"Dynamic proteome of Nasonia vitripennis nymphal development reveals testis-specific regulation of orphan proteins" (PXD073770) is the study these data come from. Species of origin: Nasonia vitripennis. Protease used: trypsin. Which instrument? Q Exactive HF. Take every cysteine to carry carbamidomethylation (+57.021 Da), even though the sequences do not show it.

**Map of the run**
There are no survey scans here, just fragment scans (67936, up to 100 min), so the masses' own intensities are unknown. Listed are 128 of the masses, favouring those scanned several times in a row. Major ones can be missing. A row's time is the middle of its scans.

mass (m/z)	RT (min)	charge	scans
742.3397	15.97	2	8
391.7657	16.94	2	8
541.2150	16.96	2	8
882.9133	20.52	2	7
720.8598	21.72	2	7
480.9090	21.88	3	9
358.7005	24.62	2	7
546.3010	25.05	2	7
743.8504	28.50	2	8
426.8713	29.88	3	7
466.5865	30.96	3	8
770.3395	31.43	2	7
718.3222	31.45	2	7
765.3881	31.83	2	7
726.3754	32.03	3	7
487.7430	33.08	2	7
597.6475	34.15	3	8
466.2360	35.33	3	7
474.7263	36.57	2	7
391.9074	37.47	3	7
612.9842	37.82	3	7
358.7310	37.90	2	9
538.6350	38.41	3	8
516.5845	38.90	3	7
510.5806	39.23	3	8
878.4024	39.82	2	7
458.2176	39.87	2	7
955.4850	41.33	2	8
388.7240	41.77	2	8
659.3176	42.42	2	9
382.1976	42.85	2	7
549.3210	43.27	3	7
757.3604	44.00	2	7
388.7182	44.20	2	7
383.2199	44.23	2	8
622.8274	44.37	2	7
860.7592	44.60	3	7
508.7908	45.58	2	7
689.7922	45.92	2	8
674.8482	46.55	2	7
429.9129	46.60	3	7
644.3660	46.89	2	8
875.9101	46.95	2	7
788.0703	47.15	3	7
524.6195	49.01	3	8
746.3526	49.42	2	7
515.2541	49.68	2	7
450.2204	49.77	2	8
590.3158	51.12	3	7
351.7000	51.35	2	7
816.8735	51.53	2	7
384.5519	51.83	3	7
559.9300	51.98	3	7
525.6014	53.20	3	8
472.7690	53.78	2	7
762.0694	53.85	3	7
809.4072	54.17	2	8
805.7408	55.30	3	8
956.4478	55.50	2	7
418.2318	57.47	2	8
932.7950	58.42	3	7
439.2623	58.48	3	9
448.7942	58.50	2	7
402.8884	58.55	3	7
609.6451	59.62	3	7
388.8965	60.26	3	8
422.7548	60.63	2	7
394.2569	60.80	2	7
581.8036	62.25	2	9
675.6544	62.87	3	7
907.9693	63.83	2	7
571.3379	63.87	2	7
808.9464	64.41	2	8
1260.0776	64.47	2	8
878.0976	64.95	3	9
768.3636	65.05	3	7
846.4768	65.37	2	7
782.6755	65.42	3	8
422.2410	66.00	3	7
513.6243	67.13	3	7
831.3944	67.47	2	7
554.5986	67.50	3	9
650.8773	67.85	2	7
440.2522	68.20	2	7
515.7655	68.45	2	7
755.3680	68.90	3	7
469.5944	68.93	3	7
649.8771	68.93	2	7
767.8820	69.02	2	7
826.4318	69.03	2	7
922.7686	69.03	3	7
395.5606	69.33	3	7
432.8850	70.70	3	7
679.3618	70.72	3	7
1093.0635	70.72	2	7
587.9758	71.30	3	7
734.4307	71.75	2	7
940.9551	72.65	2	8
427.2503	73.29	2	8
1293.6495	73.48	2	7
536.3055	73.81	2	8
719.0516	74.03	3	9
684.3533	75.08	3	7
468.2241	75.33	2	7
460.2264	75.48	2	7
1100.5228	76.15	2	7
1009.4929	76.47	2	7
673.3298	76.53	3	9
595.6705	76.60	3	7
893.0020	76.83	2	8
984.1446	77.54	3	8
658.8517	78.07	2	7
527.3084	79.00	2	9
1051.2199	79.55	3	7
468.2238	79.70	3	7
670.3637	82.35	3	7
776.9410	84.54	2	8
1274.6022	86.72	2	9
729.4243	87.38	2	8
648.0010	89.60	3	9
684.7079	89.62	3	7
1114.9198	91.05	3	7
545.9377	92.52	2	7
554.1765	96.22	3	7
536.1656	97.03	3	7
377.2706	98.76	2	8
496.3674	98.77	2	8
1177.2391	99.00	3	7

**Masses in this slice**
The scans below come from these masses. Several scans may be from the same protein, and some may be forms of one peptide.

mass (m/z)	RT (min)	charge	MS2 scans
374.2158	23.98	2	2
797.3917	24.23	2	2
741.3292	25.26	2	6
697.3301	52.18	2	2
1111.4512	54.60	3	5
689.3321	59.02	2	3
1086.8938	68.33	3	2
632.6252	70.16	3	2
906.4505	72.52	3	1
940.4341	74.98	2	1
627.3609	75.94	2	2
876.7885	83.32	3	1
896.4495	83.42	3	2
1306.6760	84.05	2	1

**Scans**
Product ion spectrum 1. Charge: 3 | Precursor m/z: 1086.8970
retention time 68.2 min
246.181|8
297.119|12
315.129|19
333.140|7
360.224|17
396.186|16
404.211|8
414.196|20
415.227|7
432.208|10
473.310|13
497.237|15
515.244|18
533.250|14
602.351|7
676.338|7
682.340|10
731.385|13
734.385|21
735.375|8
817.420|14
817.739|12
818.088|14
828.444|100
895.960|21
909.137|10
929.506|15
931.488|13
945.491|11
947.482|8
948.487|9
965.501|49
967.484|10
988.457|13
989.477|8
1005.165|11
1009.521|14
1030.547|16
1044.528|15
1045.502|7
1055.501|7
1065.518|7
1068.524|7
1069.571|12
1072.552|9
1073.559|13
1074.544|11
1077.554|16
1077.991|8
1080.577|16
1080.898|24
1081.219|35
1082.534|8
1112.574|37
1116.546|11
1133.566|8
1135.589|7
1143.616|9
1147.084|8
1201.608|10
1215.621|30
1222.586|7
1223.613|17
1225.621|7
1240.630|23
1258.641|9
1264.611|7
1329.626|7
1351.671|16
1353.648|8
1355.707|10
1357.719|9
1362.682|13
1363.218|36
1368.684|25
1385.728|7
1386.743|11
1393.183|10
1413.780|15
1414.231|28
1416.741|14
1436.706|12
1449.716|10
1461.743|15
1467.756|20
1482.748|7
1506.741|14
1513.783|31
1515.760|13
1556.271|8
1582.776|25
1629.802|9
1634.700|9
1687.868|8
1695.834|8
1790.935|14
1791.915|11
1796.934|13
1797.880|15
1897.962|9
Peak annotations: none
Match: no peptide assigned

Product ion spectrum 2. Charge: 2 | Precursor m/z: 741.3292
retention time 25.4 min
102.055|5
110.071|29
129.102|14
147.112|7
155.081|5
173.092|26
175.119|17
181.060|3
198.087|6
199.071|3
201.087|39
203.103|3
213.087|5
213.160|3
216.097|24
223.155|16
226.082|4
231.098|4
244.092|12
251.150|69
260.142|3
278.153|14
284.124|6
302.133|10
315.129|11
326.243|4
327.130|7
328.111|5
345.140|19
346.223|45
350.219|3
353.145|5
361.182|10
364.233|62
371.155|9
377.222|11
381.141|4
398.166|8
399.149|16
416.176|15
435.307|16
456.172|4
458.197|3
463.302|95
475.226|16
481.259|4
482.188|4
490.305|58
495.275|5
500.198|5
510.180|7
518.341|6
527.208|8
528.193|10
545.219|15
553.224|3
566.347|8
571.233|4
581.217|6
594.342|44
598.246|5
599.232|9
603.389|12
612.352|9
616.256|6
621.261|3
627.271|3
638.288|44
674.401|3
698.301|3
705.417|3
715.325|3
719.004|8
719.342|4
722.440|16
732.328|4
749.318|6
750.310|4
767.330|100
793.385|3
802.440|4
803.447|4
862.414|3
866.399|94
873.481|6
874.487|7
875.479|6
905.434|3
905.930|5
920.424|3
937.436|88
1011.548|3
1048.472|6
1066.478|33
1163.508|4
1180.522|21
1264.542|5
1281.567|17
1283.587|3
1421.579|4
Peak annotations:
y1: 175.119
y3: 361.182
y4: 475.226
y5: 638.288
y6: 767.330
y7: 866.399
y8: 937.436
y9: 1066.478
y10: 1180.522
y11: 1281.567
b2: 201.087
b3: 302.133
b4: 416.176
b5: 545.219
b6: 616.256
b7: 715.325
y4-NH3: 458.197
y5-NH3: 621.261
y6-H2O: 749.318
y6-NH3: 750.310
y9-H2O: 1048.472
y11-NH3: 1264.542
b3-H2O: 284.124
b4-H2O: 398.166
b4-NH3: 399.149
b5-H2O: 527.208
b5-NH3: 528.193
b6-H2O: 598.246
b6-NH3: 599.232
b7-NH3: 698.301
a2: 173.092
p-H2O++: 732.328
int(TN-H2O): 198.087
int(ET-CO): 203.103
int(ET-H2O): 213.087
int(TN): 216.097
int(NE-H2O): 226.082
int(ET): 231.098
int(NE): 244.092
int(NEA): 315.129
int(ETN-H2O): 327.130
int(ETN): 345.140
imm. E: 102.055
Match: AETNEAVEYNGER, probability 99%
Source protein: Protein disulfide-isomerase (100121753, A0A7M7G6G1)

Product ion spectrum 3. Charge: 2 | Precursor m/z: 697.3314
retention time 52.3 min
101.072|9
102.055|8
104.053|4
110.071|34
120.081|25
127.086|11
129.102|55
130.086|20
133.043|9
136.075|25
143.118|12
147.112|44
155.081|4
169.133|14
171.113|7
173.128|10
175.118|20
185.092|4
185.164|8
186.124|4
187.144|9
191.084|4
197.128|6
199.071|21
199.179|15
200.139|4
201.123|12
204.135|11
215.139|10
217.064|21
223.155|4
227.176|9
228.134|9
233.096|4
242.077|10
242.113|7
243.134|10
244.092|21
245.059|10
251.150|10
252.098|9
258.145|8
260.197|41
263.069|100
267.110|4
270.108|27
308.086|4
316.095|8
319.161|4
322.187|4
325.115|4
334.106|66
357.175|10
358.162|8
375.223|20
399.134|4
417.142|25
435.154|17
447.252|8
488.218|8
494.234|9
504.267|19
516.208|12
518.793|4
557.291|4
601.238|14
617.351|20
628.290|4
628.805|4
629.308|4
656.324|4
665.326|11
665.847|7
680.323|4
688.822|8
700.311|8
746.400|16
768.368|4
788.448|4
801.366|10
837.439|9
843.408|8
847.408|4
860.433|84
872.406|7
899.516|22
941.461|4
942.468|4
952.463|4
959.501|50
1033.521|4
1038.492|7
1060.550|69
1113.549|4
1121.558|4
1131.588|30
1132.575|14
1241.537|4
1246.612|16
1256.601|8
Peak annotations:
y1: 147.112
y2: 260.197
y3: 375.223
y4: 504.267
y5: 617.351
y7: 860.433
y8: 959.501
y9: 1060.550
y10: 1131.588
y11: 1246.612
b2: 263.069
b3: 334.106
b4: 435.154
y1-H2O: 129.102
y1-NH3: 130.086
y7-NH3: 843.408
y8-NH3: 942.468
y10-H2O++: 557.291
b2-CH4SO: 199.071
b2-H2O: 245.059
b3-CH4SO: 270.108
b3-H2O: 316.095
b4-H2O: 417.142
b5-H2O: 516.208
p-CH4SO++: 665.326
int(TV-CO): 173.128
int(TV): 201.123
int(EL-CO): 215.139
int(EL): 243.134
int(NE): 244.092
int(NEL): 357.175
int(LED): 358.162
imm. E: 102.055
imm. M: 104.053
Match: M[Oxidation]DATVNELEDIK, probability 99%
Source protein: Protein disulfide-isomerase (100121753, A0A7M7G6G1)

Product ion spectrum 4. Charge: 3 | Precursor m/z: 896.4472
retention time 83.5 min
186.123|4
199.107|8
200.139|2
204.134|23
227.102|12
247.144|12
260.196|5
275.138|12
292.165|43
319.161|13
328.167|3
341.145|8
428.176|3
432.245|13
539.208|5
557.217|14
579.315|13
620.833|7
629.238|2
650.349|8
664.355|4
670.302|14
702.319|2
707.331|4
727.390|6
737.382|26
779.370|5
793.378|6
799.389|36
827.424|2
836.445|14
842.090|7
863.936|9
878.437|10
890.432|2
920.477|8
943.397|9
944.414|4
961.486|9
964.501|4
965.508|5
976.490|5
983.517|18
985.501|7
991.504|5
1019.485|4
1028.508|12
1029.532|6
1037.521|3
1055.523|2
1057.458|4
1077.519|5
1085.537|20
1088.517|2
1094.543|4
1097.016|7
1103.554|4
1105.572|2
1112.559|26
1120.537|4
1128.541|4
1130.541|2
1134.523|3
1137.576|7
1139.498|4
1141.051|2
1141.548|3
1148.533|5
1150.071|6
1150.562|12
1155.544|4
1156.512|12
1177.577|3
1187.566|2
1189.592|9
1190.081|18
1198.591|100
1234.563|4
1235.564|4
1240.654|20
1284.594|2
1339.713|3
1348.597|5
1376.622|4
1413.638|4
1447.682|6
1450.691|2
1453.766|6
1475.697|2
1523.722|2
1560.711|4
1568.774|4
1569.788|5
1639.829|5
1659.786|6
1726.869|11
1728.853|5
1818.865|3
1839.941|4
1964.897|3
Peak annotations:
y2: 204.134
y3: 319.161
y4: 432.245
y5: 579.315
y6: 650.349
y7: 737.382
y8: 836.445
y9: 983.517
y10: 1112.559
y11: 1240.654
y11++: 620.833
y12: 1339.713
y13: 1453.766
y13++: 727.390
y14: 1568.774
y15: 1639.829
y16: 1726.869
y16++: 863.936
y17: 1839.941
y17++: 920.477
y19++: 1028.508
y20++: 1085.537
y21++: 1150.071
y22++: 1198.591
y22+++: 799.389
y23+++: 842.090
b2: 292.165
b11: 1234.563
b12: 1348.597
b13: 1447.682
b18++: 1019.485
b20++: 1128.541
y2-H2O: 186.123
y9-H2O: 965.508
y10-H2O: 1094.543
y18-NH3++: 976.490
y21-H2O++: 1141.051
y21-NH3++: 1141.548
y22-H2O++: 1189.592
y22-NH3++: 1190.081
b2-NH3: 275.138
b14-H2O++: 779.370
p-H2O+++: 890.432
int(PE-CO): 199.107
int(PE): 227.102
int(FV): 247.144
int(PEN): 341.145
int(PENS): 428.176
int(PENSE): 557.217
int(PENSEI): 670.302
b11 13C: 1235.564
y14 13C: 1569.788
Match: YKPENSEISADNVKEFVSAFLDGK, probability 99%
Source protein: Protein disulfide-isomerase (100121753, A0A7M7G6G1)

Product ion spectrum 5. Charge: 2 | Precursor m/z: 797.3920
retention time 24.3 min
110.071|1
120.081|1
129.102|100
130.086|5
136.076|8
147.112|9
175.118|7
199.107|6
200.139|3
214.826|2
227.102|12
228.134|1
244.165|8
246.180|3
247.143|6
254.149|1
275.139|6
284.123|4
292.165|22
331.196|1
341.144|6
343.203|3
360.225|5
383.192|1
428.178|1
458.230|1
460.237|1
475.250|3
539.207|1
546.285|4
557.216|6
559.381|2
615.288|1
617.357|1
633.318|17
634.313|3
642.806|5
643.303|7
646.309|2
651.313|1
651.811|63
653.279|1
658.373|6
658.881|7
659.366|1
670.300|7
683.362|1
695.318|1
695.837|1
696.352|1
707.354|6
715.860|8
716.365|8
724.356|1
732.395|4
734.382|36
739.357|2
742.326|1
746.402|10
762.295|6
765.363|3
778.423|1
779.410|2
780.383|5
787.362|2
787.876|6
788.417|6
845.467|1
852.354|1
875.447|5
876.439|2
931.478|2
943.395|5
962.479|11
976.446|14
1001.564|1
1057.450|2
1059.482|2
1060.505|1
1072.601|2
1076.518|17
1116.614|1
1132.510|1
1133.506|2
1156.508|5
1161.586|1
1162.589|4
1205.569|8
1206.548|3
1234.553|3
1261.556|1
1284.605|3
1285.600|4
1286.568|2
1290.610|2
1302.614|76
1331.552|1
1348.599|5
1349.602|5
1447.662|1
Against scan 4, the neutral mass is about 1093.55 Da lighter. The peaks in common include that scan's b2, b11, b12 and b13. Moved by the same mass, divided by the ion's charge: scan 4's y13 to 360.225 (y3 here), y15 to 546.285 (y5 here), y16 to 633.318 (y6 here), y17 to 746.402 (y7 here), y22++ to 651.811 (y12++ here).
Peak annotations:
y1: 147.112
y2: 246.180
y3: 360.225
y4: 475.250
y5: 546.285
y6: 633.318
y7: 746.402
y8: 875.447
y9: 962.479
y10: 1076.518
y11: 1205.569
y12: 1302.614
y12++: 651.811
y13++: 715.860
b2: 292.165
b11: 1234.553
b12: 1348.599
b13: 1447.662
y1-H2O: 129.102
y1-NH3: 130.086
y10-NH3: 1059.482
y12-H2O: 1284.605
y12-NH3: 1285.600
y12-H2O++: 642.806
y12-NH3++: 643.303
b2-NH3: 275.139
int(PE-CO): 199.107
int(PE): 227.102
int(PEN): 341.144
int(PENS): 428.178
int(PENSE): 557.216
int(PENSEI): 670.300
imm. Y: 136.076
y13++ 13C: 716.365
b12 13C: 1349.602
Match: YKPENSEISADNVK, probability 99%
Source protein: Protein disulfide-isomerase (100121753, A0A7M7G6G1)

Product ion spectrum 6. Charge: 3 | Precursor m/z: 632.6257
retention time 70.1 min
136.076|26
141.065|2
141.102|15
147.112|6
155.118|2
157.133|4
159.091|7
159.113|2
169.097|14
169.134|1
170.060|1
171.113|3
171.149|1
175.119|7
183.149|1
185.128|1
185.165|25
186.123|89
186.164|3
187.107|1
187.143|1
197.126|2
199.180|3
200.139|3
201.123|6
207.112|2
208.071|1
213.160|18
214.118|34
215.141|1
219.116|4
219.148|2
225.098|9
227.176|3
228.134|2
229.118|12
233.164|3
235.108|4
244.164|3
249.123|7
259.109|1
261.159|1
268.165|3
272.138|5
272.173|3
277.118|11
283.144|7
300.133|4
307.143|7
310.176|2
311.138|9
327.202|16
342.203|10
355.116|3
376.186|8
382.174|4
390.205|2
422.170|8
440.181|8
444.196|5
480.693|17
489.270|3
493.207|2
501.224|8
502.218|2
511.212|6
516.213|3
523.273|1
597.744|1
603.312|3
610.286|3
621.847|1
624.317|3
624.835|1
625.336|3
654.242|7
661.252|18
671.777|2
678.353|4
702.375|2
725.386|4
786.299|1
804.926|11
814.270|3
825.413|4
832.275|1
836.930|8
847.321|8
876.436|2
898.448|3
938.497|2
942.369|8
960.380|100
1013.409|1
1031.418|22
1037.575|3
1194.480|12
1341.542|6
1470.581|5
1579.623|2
Peak annotations:
y1: 147.112
y2: 307.143
y3: 444.196
y4: 501.224
y5: 661.252
y7: 960.380
y7++: 480.693
y8: 1031.418
y8++: 516.213
y9: 1194.480
y9++: 597.744
y10: 1341.542
y11: 1470.581
b2: 214.118
b3: 327.202
b6: 702.375
b3-NH3: 310.176
a2: 186.123
int(AP-CO): 141.102
int(AP): 169.097
int(VL-CO): 185.165
int(VE-CO): 201.123
int(YA-CO): 207.112
int(VL): 213.160
int(VE): 229.118
int(YA): 235.108
int(EF-CO): 249.123
int(EF-H2O): 259.109
int(PW[Oxidation]-CO): 272.138
int(EF): 277.118
int(FY-CO): 283.144
int(PW[Oxidation]): 300.133
int(FY): 311.138
int(LVE): 342.203
int(CGH): 355.116
int(VEF): 376.186
int(FYA): 382.174
int(EFY-H2O): 422.170
int(EFY): 440.181
int(LVEF): 489.270
int(PW[Oxidation]CGH): 654.242
int(PW[Oxidation]CGHC): 814.270
imm. Y: 136.076
imm. W: 159.091
Match: NVLVEFYAPW[Oxidation]CGHCK, probability 55% or NVLVEFYAP[Oxidation]WCGHCK, probability 30%
Source protein: Protein disulfide-isomerase (100121753, A0A7M7G6G1)

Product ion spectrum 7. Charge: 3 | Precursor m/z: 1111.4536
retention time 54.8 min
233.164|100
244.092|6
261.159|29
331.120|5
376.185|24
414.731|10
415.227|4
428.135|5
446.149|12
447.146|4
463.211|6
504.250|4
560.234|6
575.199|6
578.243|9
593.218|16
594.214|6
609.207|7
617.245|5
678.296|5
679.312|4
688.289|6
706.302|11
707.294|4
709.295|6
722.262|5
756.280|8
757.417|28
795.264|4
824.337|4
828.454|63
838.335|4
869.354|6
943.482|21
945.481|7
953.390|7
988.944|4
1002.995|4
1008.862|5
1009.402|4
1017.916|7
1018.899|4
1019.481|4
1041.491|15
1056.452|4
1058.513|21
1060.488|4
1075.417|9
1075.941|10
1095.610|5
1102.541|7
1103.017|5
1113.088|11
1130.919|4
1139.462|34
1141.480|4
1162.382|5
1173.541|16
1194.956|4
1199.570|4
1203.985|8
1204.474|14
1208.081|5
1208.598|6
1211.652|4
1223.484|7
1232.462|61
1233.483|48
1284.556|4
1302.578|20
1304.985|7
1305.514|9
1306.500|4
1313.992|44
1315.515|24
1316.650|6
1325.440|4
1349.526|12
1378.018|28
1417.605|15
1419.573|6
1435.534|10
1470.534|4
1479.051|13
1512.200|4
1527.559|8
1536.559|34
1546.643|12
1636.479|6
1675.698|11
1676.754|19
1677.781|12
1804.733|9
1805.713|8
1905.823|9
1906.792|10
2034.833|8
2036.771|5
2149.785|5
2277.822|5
Peak annotations:
y6: 757.417
y7: 828.454
y7++: 414.731
y8: 943.482
y9: 1058.513
y10: 1173.541
y11: 1302.578
y12: 1417.605
y12++: 709.295
y13: 1546.643
y14: 1675.698
y14++: 838.335
y15: 1804.733
y16++: 953.390
y17: 2034.833
y17++: 1017.916
y18++: 1075.417
y20++: 1139.462
y21++: 1203.985
y24++: 1349.526
b2: 261.159
b3: 376.185
b4: 463.211
b5: 578.243
b7: 706.302
b8: 869.354
y9-NH3: 1041.491
y11-H2O: 1284.556
y17-NH3++: 1009.402
y21-H2O++: 1194.956
y22-H2O++: 1223.484
y23-NH3++: 1305.514
b5-H2O: 560.234
b6-H2O: 617.245
b7-H2O: 688.289
a2: 233.164
int(DGA): 244.092
Match: FIDSDGAYGEGADETEEEDEDDDAPRKDEL, probability 99%
Source protein: Protein disulfide-isomerase (100121753, A0A7M7G6G1)

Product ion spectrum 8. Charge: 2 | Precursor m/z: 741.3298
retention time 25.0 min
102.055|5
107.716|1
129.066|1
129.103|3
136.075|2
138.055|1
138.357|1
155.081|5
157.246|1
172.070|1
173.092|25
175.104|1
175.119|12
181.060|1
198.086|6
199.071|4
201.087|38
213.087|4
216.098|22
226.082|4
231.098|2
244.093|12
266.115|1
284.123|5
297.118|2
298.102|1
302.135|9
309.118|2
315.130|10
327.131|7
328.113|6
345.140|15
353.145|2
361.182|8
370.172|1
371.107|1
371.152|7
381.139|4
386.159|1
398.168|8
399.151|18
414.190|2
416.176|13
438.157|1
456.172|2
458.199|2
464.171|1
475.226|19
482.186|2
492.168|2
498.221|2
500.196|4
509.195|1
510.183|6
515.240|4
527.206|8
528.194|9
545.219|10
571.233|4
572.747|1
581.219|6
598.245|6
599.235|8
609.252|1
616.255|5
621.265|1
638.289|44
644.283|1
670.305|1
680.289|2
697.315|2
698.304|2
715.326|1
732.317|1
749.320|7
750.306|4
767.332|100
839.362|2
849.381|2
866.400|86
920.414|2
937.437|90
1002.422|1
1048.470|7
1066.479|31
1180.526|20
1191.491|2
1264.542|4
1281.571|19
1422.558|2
The same precursor as scan 2 and at about the same time. The peaks in common include that scan's y4, y5, y6, y7, y8, y9, y10 and y11.
Peak annotations:
y1: 175.119
y3: 361.182
y4: 475.226
y5: 638.289
y6: 767.332
y7: 866.400
y8: 937.437
y9: 1066.479
y10: 1180.526
y11: 1281.571
b2: 201.087
b3: 302.135
b4: 416.176
b5: 545.219
b6: 616.255
b7: 715.326
y4-NH3: 458.199
y5-NH3: 621.265
y6-H2O: 749.320
y6-NH3: 750.306
y7-NH3: 849.381
y8-NH3: 920.414
y9-H2O: 1048.470
y11-NH3: 1264.542
b3-H2O: 284.123
b4-H2O: 398.168
b4-NH3: 399.151
b5-H2O: 527.206
b5-NH3: 528.194
b6-H2O: 598.245
b6-NH3: 599.235
b7-H2O: 697.315
b7-NH3: 698.304
a2: 173.092
p-H2O++: 732.317
int(NG): 172.070
int(TN-H2O): 198.086
int(ET-H2O): 213.087
int(TN): 216.098
int(NE-H2O): 226.082
int(ET): 231.098
int(NE): 244.093
int(NEA-H2O): 297.118
int(NEA): 315.130
int(ETN-H2O): 327.131
int(ETN): 345.140
imm. E: 102.055
imm. Y: 136.075
Match: AETNEAVEYNGER, probability 99%
Source protein: Protein disulfide-isomerase (100121753, A0A7M7G6G1)

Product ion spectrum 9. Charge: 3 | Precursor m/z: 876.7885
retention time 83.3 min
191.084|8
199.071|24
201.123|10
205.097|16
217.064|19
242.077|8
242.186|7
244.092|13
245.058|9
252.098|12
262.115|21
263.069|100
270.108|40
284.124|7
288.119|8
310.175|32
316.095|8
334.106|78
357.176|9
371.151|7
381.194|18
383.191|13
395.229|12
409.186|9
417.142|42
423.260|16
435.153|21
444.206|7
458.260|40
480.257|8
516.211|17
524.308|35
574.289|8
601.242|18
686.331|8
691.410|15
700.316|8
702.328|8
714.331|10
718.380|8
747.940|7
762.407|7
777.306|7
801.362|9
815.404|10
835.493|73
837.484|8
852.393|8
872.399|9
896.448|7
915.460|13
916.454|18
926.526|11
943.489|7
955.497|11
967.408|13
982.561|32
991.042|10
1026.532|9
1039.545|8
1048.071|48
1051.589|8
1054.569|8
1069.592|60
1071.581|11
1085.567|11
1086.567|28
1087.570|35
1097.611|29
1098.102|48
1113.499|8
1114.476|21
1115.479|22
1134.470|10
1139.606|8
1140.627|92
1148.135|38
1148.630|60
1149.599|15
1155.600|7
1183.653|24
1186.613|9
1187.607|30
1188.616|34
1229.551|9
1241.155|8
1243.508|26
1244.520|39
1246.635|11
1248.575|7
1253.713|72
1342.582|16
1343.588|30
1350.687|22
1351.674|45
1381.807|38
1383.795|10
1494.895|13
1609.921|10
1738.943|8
Relative to scan 3, this peptide measures about 1234.70 Da heavier. Recurring here: scan 3's b2, b3 and b4. Shifted by that mass: scan 3's y1 to 1381.807 (y12 here), y2 to 1494.895 (y13 here), y3 to 1609.921 (y14 here), y4 to 1738.943 (y15 here).
Peak annotations:
y2: 310.175
y3: 423.260
y4: 524.308
y7: 835.493
y8: 982.561
y9: 1069.592
y10: 1140.627
y11: 1253.713
y12: 1381.807
y12++: 691.410
y13: 1494.895
y13++: 747.940
y14: 1609.921
y15: 1738.943
y16++: 926.526
y17++: 991.042
y18++: 1048.071
y19++: 1097.611
y20++: 1148.135
y21++: 1183.653
y22++: 1241.155
b2: 263.069
b3: 334.106
b4: 435.153
b7: 777.306
b10: 1134.470
y9-H2O: 1051.589
y18-NH3++: 1039.545
y20-NH3++: 1139.606
b2-CH4SO: 199.071
b2-H2O: 245.058
b3-CH4SO: 270.108
b3-H2O: 316.095
b4-H2O: 417.142
b5-H2O: 516.211
int(TV): 201.123
int(IK): 242.186
int(NE): 244.092
int(NEL): 357.176
int(TVNE): 444.206
y20++ 13C: 1148.630
Match: M[Oxidation]DATVNELEDIKIASFPTITLYK, probability 99%
Source protein: Protein disulfide-isomerase (100121753, A0A7M7G6G1)
Probably co-isolated: EASIYTGITLSEYFR (2+), giving b3 288.119, y7 915.460, y9 1085.567, y10 1186.613

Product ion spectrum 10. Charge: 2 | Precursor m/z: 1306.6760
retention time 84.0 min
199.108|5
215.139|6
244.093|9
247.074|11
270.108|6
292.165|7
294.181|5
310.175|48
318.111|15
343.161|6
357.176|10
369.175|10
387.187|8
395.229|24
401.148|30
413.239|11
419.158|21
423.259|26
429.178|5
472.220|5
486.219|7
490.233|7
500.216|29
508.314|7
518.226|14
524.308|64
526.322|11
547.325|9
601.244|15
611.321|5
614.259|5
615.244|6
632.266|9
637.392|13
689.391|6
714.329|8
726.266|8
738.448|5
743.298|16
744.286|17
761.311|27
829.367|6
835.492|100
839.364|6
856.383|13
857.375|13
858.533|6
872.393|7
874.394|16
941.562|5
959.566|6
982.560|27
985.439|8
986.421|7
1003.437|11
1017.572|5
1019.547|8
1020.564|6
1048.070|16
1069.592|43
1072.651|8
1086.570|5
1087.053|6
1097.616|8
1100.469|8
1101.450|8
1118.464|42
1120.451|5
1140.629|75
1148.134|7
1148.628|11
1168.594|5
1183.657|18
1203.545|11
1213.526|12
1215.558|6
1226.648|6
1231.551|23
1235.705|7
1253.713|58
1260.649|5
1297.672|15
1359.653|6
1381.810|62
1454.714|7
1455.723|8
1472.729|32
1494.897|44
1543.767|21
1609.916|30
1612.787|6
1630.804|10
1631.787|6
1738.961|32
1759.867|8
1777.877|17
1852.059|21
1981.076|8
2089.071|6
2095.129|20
Against scan 9, the neutral mass is about 16.01 Da lighter. Shared peaks include scan 9's y10, y11, y12, y13, y14, y15, y18++ and y20++. Shifted by that mass: that scan's b7 to 761.311, b10 to 1118.464.
Peak annotations:
y2: 310.175
y3: 423.259
y4: 524.308
y5: 637.392
y7: 835.492
y8: 982.560
y9: 1069.592
y10: 1140.629
y11: 1253.713
y12: 1381.810
y13: 1494.897
y14: 1609.916
y15: 1738.961
y16: 1852.059
y17: 1981.076
y18: 2095.129
y18++: 1048.070
y20++: 1148.134
b2: 247.074
b3: 318.111
b4: 419.158
b5: 518.226
b6: 632.266
b7: 761.311
b8: 874.394
b9: 1003.437
b10: 1118.464
b11: 1231.551
b12: 1359.653
b13: 1472.729
b14: 1543.767
b15: 1630.804
b16: 1777.877
y2-H2O: 292.165
y11-H2O: 1235.705
b4-H2O: 401.148
b5-H2O: 500.216
b6-H2O: 614.259
b6-NH3: 615.244
b7-H2O: 743.298
b7-NH3: 744.286
b8-H2O: 856.383
b8-NH3: 857.375
b9-H2O: 985.439
b9-NH3: 986.421
b10-NH3: 1101.450
b13-H2O: 1454.714
b15-H2O: 1612.787
b16-H2O: 1759.867
a5: 490.233
p-H2O++: 1297.672
int(PT): 199.108
int(TI): 215.139
int(NE): 244.093
int(VNE): 343.161
int(NEL): 357.176
int(DATV): 387.187
int(PTIT): 413.239
int(NELE): 486.219
int(PTITL): 526.322
int(PTITLY): 689.391
y20++ 13C: 1148.628
b13-H2O 13C: 1455.723
Match: MDATVNELEDIKIASFPTITLYK, probability 99%
Source protein: Protein disulfide-isomerase (100121753, A0A7M7G6G1)

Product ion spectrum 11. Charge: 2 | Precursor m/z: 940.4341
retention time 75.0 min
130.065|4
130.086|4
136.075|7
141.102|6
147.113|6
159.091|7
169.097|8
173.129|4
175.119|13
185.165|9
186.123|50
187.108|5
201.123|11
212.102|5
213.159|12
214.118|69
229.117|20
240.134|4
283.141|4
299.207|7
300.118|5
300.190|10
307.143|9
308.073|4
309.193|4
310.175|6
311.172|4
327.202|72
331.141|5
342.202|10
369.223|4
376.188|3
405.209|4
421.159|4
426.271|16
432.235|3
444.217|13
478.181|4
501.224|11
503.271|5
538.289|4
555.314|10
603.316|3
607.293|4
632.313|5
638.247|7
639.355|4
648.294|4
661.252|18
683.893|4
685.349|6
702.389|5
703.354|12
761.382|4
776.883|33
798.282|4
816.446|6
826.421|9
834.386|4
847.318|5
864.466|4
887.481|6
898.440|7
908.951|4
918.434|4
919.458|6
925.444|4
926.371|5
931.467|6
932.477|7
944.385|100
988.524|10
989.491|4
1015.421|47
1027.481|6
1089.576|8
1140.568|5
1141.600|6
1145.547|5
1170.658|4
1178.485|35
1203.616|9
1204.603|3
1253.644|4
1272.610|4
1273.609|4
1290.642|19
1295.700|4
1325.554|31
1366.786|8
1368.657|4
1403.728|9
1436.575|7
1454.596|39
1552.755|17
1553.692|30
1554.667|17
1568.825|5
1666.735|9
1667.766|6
Peak annotations:
y1: 147.113
y2: 307.143
y4: 501.224
y5: 661.252
y7: 944.385
y8: 1015.421
y9: 1178.485
y10: 1325.554
y11: 1454.596
y13: 1666.735
b2: 214.118
b3: 327.202
b4: 426.271
b5: 555.314
y1-NH3: 130.086
y11-H2O: 1436.575
b3-H2O: 309.193
b3-NH3: 310.175
b5-NH3: 538.289
b6-NH3: 685.349
b8-NH3: 919.458
a2: 186.123
a3: 299.207
int(AP-CO): 141.102
int(AP): 169.097
int(VL-CO): 185.165
int(VE-CO): 201.123
int(VL): 213.159
int(VE): 229.117
int(LVE): 342.202
int(VEF): 376.188
int(PWCGH): 638.247
int(PWCGHC): 798.282
imm. Y: 136.075
imm. W: 159.091
Match: NVLVEFYAPWCGHCK, probability 99%
Source protein: Protein disulfide-isomerase (100121753, A0A7M7G6G1)
Probably co-isolated: AVCM[Oxidation]LSNTTAIAEAWAR (2+), giving y1 175.119, b3 331.141, y3 432.235, b4 478.181, y4 503.271, y5 632.313, y6 703.354, y9 988.524, y11 1203.616, y12 1290.642, y13 1403.728

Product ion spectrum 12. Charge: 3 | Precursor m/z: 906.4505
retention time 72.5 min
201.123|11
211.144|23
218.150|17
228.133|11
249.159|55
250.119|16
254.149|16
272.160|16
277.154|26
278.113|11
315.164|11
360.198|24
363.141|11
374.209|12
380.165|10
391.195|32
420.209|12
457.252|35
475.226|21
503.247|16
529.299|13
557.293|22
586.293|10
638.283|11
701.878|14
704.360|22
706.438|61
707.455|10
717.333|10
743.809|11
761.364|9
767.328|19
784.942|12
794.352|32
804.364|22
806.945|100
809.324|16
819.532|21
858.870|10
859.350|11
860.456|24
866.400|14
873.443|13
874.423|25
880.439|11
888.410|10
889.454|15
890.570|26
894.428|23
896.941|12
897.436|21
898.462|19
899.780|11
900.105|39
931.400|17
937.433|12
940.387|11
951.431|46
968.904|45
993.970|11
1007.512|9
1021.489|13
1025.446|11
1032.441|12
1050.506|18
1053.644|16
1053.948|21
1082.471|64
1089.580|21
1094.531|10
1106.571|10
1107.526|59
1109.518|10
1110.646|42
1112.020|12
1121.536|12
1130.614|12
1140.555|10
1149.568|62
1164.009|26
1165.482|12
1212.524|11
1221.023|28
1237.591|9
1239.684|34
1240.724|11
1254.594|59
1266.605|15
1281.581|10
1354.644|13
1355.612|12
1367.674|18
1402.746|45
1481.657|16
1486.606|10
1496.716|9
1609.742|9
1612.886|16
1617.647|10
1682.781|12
Peak annotations:
y4: 475.226
y5: 638.283
y6: 767.328
y7: 866.400
y8: 937.433
y11: 1281.581
y13: 1481.657
y14: 1609.742
y17++: 993.970
y18++: 1050.506
y20++: 1149.568
y22++: 1266.605
b3: 272.160
y20-H2O++: 1140.555
b3-H2O: 254.149
b10-H2O: 1089.580
p-H2O+++: 900.105
Match: IASFPTITLYKAETNEAVEYNGER with an M+1 precursor, probability 99%
Source protein: Protein disulfide-isomerase (100121753, A0A7M7G6G1)

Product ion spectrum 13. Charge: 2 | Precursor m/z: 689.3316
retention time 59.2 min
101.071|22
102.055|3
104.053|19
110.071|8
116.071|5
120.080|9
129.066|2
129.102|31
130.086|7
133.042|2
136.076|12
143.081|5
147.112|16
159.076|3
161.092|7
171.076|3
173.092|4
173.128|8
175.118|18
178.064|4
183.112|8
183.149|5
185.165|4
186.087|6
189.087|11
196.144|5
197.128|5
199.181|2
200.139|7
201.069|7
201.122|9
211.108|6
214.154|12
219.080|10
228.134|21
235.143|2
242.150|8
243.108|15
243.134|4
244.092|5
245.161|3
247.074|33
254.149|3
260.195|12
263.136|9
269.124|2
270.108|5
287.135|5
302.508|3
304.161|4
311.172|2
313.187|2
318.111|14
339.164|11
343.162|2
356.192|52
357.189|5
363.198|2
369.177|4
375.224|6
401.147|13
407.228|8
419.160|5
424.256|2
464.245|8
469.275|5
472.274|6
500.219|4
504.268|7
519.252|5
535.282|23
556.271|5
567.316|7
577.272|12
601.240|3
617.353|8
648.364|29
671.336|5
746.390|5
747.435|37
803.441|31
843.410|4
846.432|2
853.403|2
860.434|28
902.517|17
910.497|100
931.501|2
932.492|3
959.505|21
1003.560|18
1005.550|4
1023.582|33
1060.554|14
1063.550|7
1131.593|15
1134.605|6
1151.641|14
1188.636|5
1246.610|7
Against scan 3, this peptide measures about 16.00 Da lighter. Shared peaks include scan 3's y3, y4, y5, y7, y8, y9, y10 and y11. Shifted by that mass: scan 3's b2 to 247.074, b3 to 318.111, b4 to 419.160.
Peak annotations:
y1: 147.112
y2: 260.195
y3: 375.224
y4: 504.268
y5: 617.353
y6: 746.390
y7: 860.434
y8: 959.505
y9: 1060.554
y10: 1131.593
y11: 1246.610
b2: 247.074
b3: 318.111
b4: 419.160
y1-H2O: 129.102
y1-NH3: 130.086
y7-NH3: 843.410
b4-H2O: 401.147
b5-H2O: 500.219
a2: 219.080
int(VNE): 343.162
imm. E: 102.055
imm. M: 104.053
Match: MDATVNELEDIK, probability 99%
Source protein: Protein disulfide-isomerase (100121753, A0A7M7G6G1)
Probably co-isolated: INQIYVIATSTR (2+), giving y1 175.118, b2 228.134, b3 356.192, y3 363.198, y4 464.245, b4 469.275, y5 535.282, y6 648.364, y7 747.435, y8 910.497, y9 1023.582, y10 1151.641

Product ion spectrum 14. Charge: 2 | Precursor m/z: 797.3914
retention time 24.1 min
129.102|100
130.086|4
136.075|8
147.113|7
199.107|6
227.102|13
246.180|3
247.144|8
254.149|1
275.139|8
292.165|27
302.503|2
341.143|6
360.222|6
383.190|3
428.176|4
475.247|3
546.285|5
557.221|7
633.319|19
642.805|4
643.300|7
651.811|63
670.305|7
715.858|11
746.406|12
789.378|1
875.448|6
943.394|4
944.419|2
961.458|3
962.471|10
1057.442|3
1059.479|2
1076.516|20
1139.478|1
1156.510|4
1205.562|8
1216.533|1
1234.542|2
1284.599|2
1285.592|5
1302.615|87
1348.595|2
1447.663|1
The same precursor as scan 5 and at about the same time. Recurring here: scan 5's y7, y8, y9, y10, y11, y12, y12++ and y13++.
Peak annotations:
y1: 147.113
y2: 246.180
y3: 360.222
y4: 475.247
y5: 546.285
y6: 633.319
y7: 746.406
y8: 875.448
y9: 962.471
y10: 1076.516
y11: 1205.562
y12: 1302.615
y12++: 651.811
y13++: 715.858
b2: 292.165
b8: 961.458
b11: 1234.542
b12: 1348.595
b13: 1447.663
y1-H2O: 129.102
y1-NH3: 130.086
y10-NH3: 1059.479
y12-H2O: 1284.599
y12-NH3: 1285.592
y12-H2O++: 642.805
y12-NH3++: 643.300
b2-NH3: 275.139
b11-H2O: 1216.533
int(PE-CO): 199.107
int(PE): 227.102
int(PEN): 341.143
int(PENS): 428.176
int(PENSE): 557.221
int(PENSEI): 670.305
imm. Y: 136.075
Match: YKPENSEISADNVK, probability 99%
Source protein: Protein disulfide-isomerase (100121753, A0A7M7G6G1)

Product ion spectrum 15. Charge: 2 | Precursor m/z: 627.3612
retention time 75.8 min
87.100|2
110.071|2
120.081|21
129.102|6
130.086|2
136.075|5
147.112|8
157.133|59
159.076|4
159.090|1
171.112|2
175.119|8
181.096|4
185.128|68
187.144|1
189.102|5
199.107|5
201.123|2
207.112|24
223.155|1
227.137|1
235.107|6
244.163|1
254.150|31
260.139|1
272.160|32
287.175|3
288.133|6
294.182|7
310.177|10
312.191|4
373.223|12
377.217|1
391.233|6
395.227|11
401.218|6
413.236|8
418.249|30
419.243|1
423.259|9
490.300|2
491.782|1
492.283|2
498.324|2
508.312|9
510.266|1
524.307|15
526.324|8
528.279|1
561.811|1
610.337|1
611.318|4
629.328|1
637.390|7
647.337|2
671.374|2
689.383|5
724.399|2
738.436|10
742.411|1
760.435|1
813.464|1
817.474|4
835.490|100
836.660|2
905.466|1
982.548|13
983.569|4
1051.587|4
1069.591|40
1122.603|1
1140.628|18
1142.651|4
Relative to scan 10, the neutral mass is about 1358.63 Da lighter. The peaks in common include that scan's y2, y3, y4, y5, y7, y9 and y10.
Peak annotations:
y1: 147.112
y2: 310.177
y3: 423.259
y4: 524.307
y5: 637.390
y6: 738.436
y7: 835.490
y7++: 418.249
y8++: 491.782
y9: 1069.591
y10: 1140.628
b2: 185.128
b3: 272.160
y1-H2O: 129.102
y1-NH3: 130.086
y7-H2O: 817.474
y9-H2O: 1051.587
y10-H2O++: 561.811
b3-H2O: 254.150
b4-H2O: 401.218
a2: 157.133
a3: 244.163
int(AS): 159.076
int(PT-CO): 171.112
int(PT-H2O): 181.096
int(PT): 199.107
int(SF-CO): 207.112
int(SF): 235.107
int(PTI-H2O): 294.182
int(PTI): 312.191
int(PTIT): 413.236
int(PTITL): 526.324
int(PTITLY): 689.383
imm. F: 120.081
imm. Y: 136.075
Match: IASFPTITLYK, probability 99%
Source protein: Protein disulfide-isomerase (100121753, A0A7M7G6G1)

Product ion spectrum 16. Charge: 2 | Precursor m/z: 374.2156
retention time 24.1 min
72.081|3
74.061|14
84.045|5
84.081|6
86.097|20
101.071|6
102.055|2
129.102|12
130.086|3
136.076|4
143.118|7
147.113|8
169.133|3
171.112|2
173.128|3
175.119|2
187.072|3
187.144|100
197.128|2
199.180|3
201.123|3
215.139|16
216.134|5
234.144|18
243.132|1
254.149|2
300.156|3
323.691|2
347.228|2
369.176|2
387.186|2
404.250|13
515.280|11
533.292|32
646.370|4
Peak annotations:
y1: 147.113
y2: 234.144
y3: 347.228
y4: 404.250
y5: 533.292
y6: 646.370
y6++: 323.691
b2: 215.139
y1-H2O: 129.102
y1-NH3: 130.086
y2-H2O: 216.134
y5-H2O: 515.280
b2-H2O: 197.128
a1: 74.061
a2: 187.144
int(GL-CO): 143.118
int(GL): 171.112
int(LS-CO): 173.128
int(EG): 187.072
int(LS): 201.123
int(LE): 243.132
int(LEG): 300.156
int(EGLS): 387.186
imm. E-H2O: 84.045
imm. K-NH3: 84.081
imm. L/I: 86.097
imm. E: 102.055
Match: TLEGLSK, probability 98%
Source protein: Protein disulfide-isomerase (100121753, A0A7M7G6G1)

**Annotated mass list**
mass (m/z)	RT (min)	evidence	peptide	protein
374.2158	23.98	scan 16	TLEGLSK	Protein disulfide-isomerase (A0A7M7G6G1)
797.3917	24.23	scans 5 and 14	YKPENSEISADNVK	Protein disulfide-isomerase (A0A7M7G6G1)
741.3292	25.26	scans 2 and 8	AETNEAVEYNGER	Protein disulfide-isomerase (A0A7M7G6G1)
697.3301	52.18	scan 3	M[Oxidation]DATVNELEDIK	Protein disulfide-isomerase (A0A7M7G6G1)
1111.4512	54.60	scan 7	FIDSDGAYGEGADETEEEDEDDDAPRKDEL	Protein disulfide-isomerase (A0A7M7G6G1)
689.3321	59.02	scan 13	MDATVNELEDIK	Protein disulfide-isomerase (A0A7M7G6G1)
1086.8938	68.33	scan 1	unknown	-
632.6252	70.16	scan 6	NVLVEFYAPW[Oxidation]CGHCK (site uncertain)	Protein disulfide-isomerase (A0A7M7G6G1)
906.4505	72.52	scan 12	IASFPTITLYKAETNEAVEYNGER with an M+1 precursor	Protein disulfide-isomerase (A0A7M7G6G1)
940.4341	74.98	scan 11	NVLVEFYAPWCGHCK	Protein disulfide-isomerase (A0A7M7G6G1)
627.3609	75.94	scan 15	IASFPTITLYK	Protein disulfide-isomerase (A0A7M7G6G1)
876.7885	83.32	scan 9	M[Oxidation]DATVNELEDIKIASFPTITLYK	Protein disulfide-isomerase (A0A7M7G6G1)
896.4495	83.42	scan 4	YKPENSEISADNVKEFVSAFLDGK	Protein disulfide-isomerase (A0A7M7G6G1)
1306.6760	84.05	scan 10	MDATVNELEDIKIASFPTITLYK	Protein disulfide-isomerase (A0A7M7G6G1)

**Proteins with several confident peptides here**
- Scans 2, 3, 4, 5, 6, 7, 8, 9, 10, 11, 12, 13, 14, 15 and 16: 10 peptides of Protein disulfide-isomerase (100121753, A0A7M7G6G1). These scans cover residues 326-349, 386-400 and 424-496 of its 496 residues.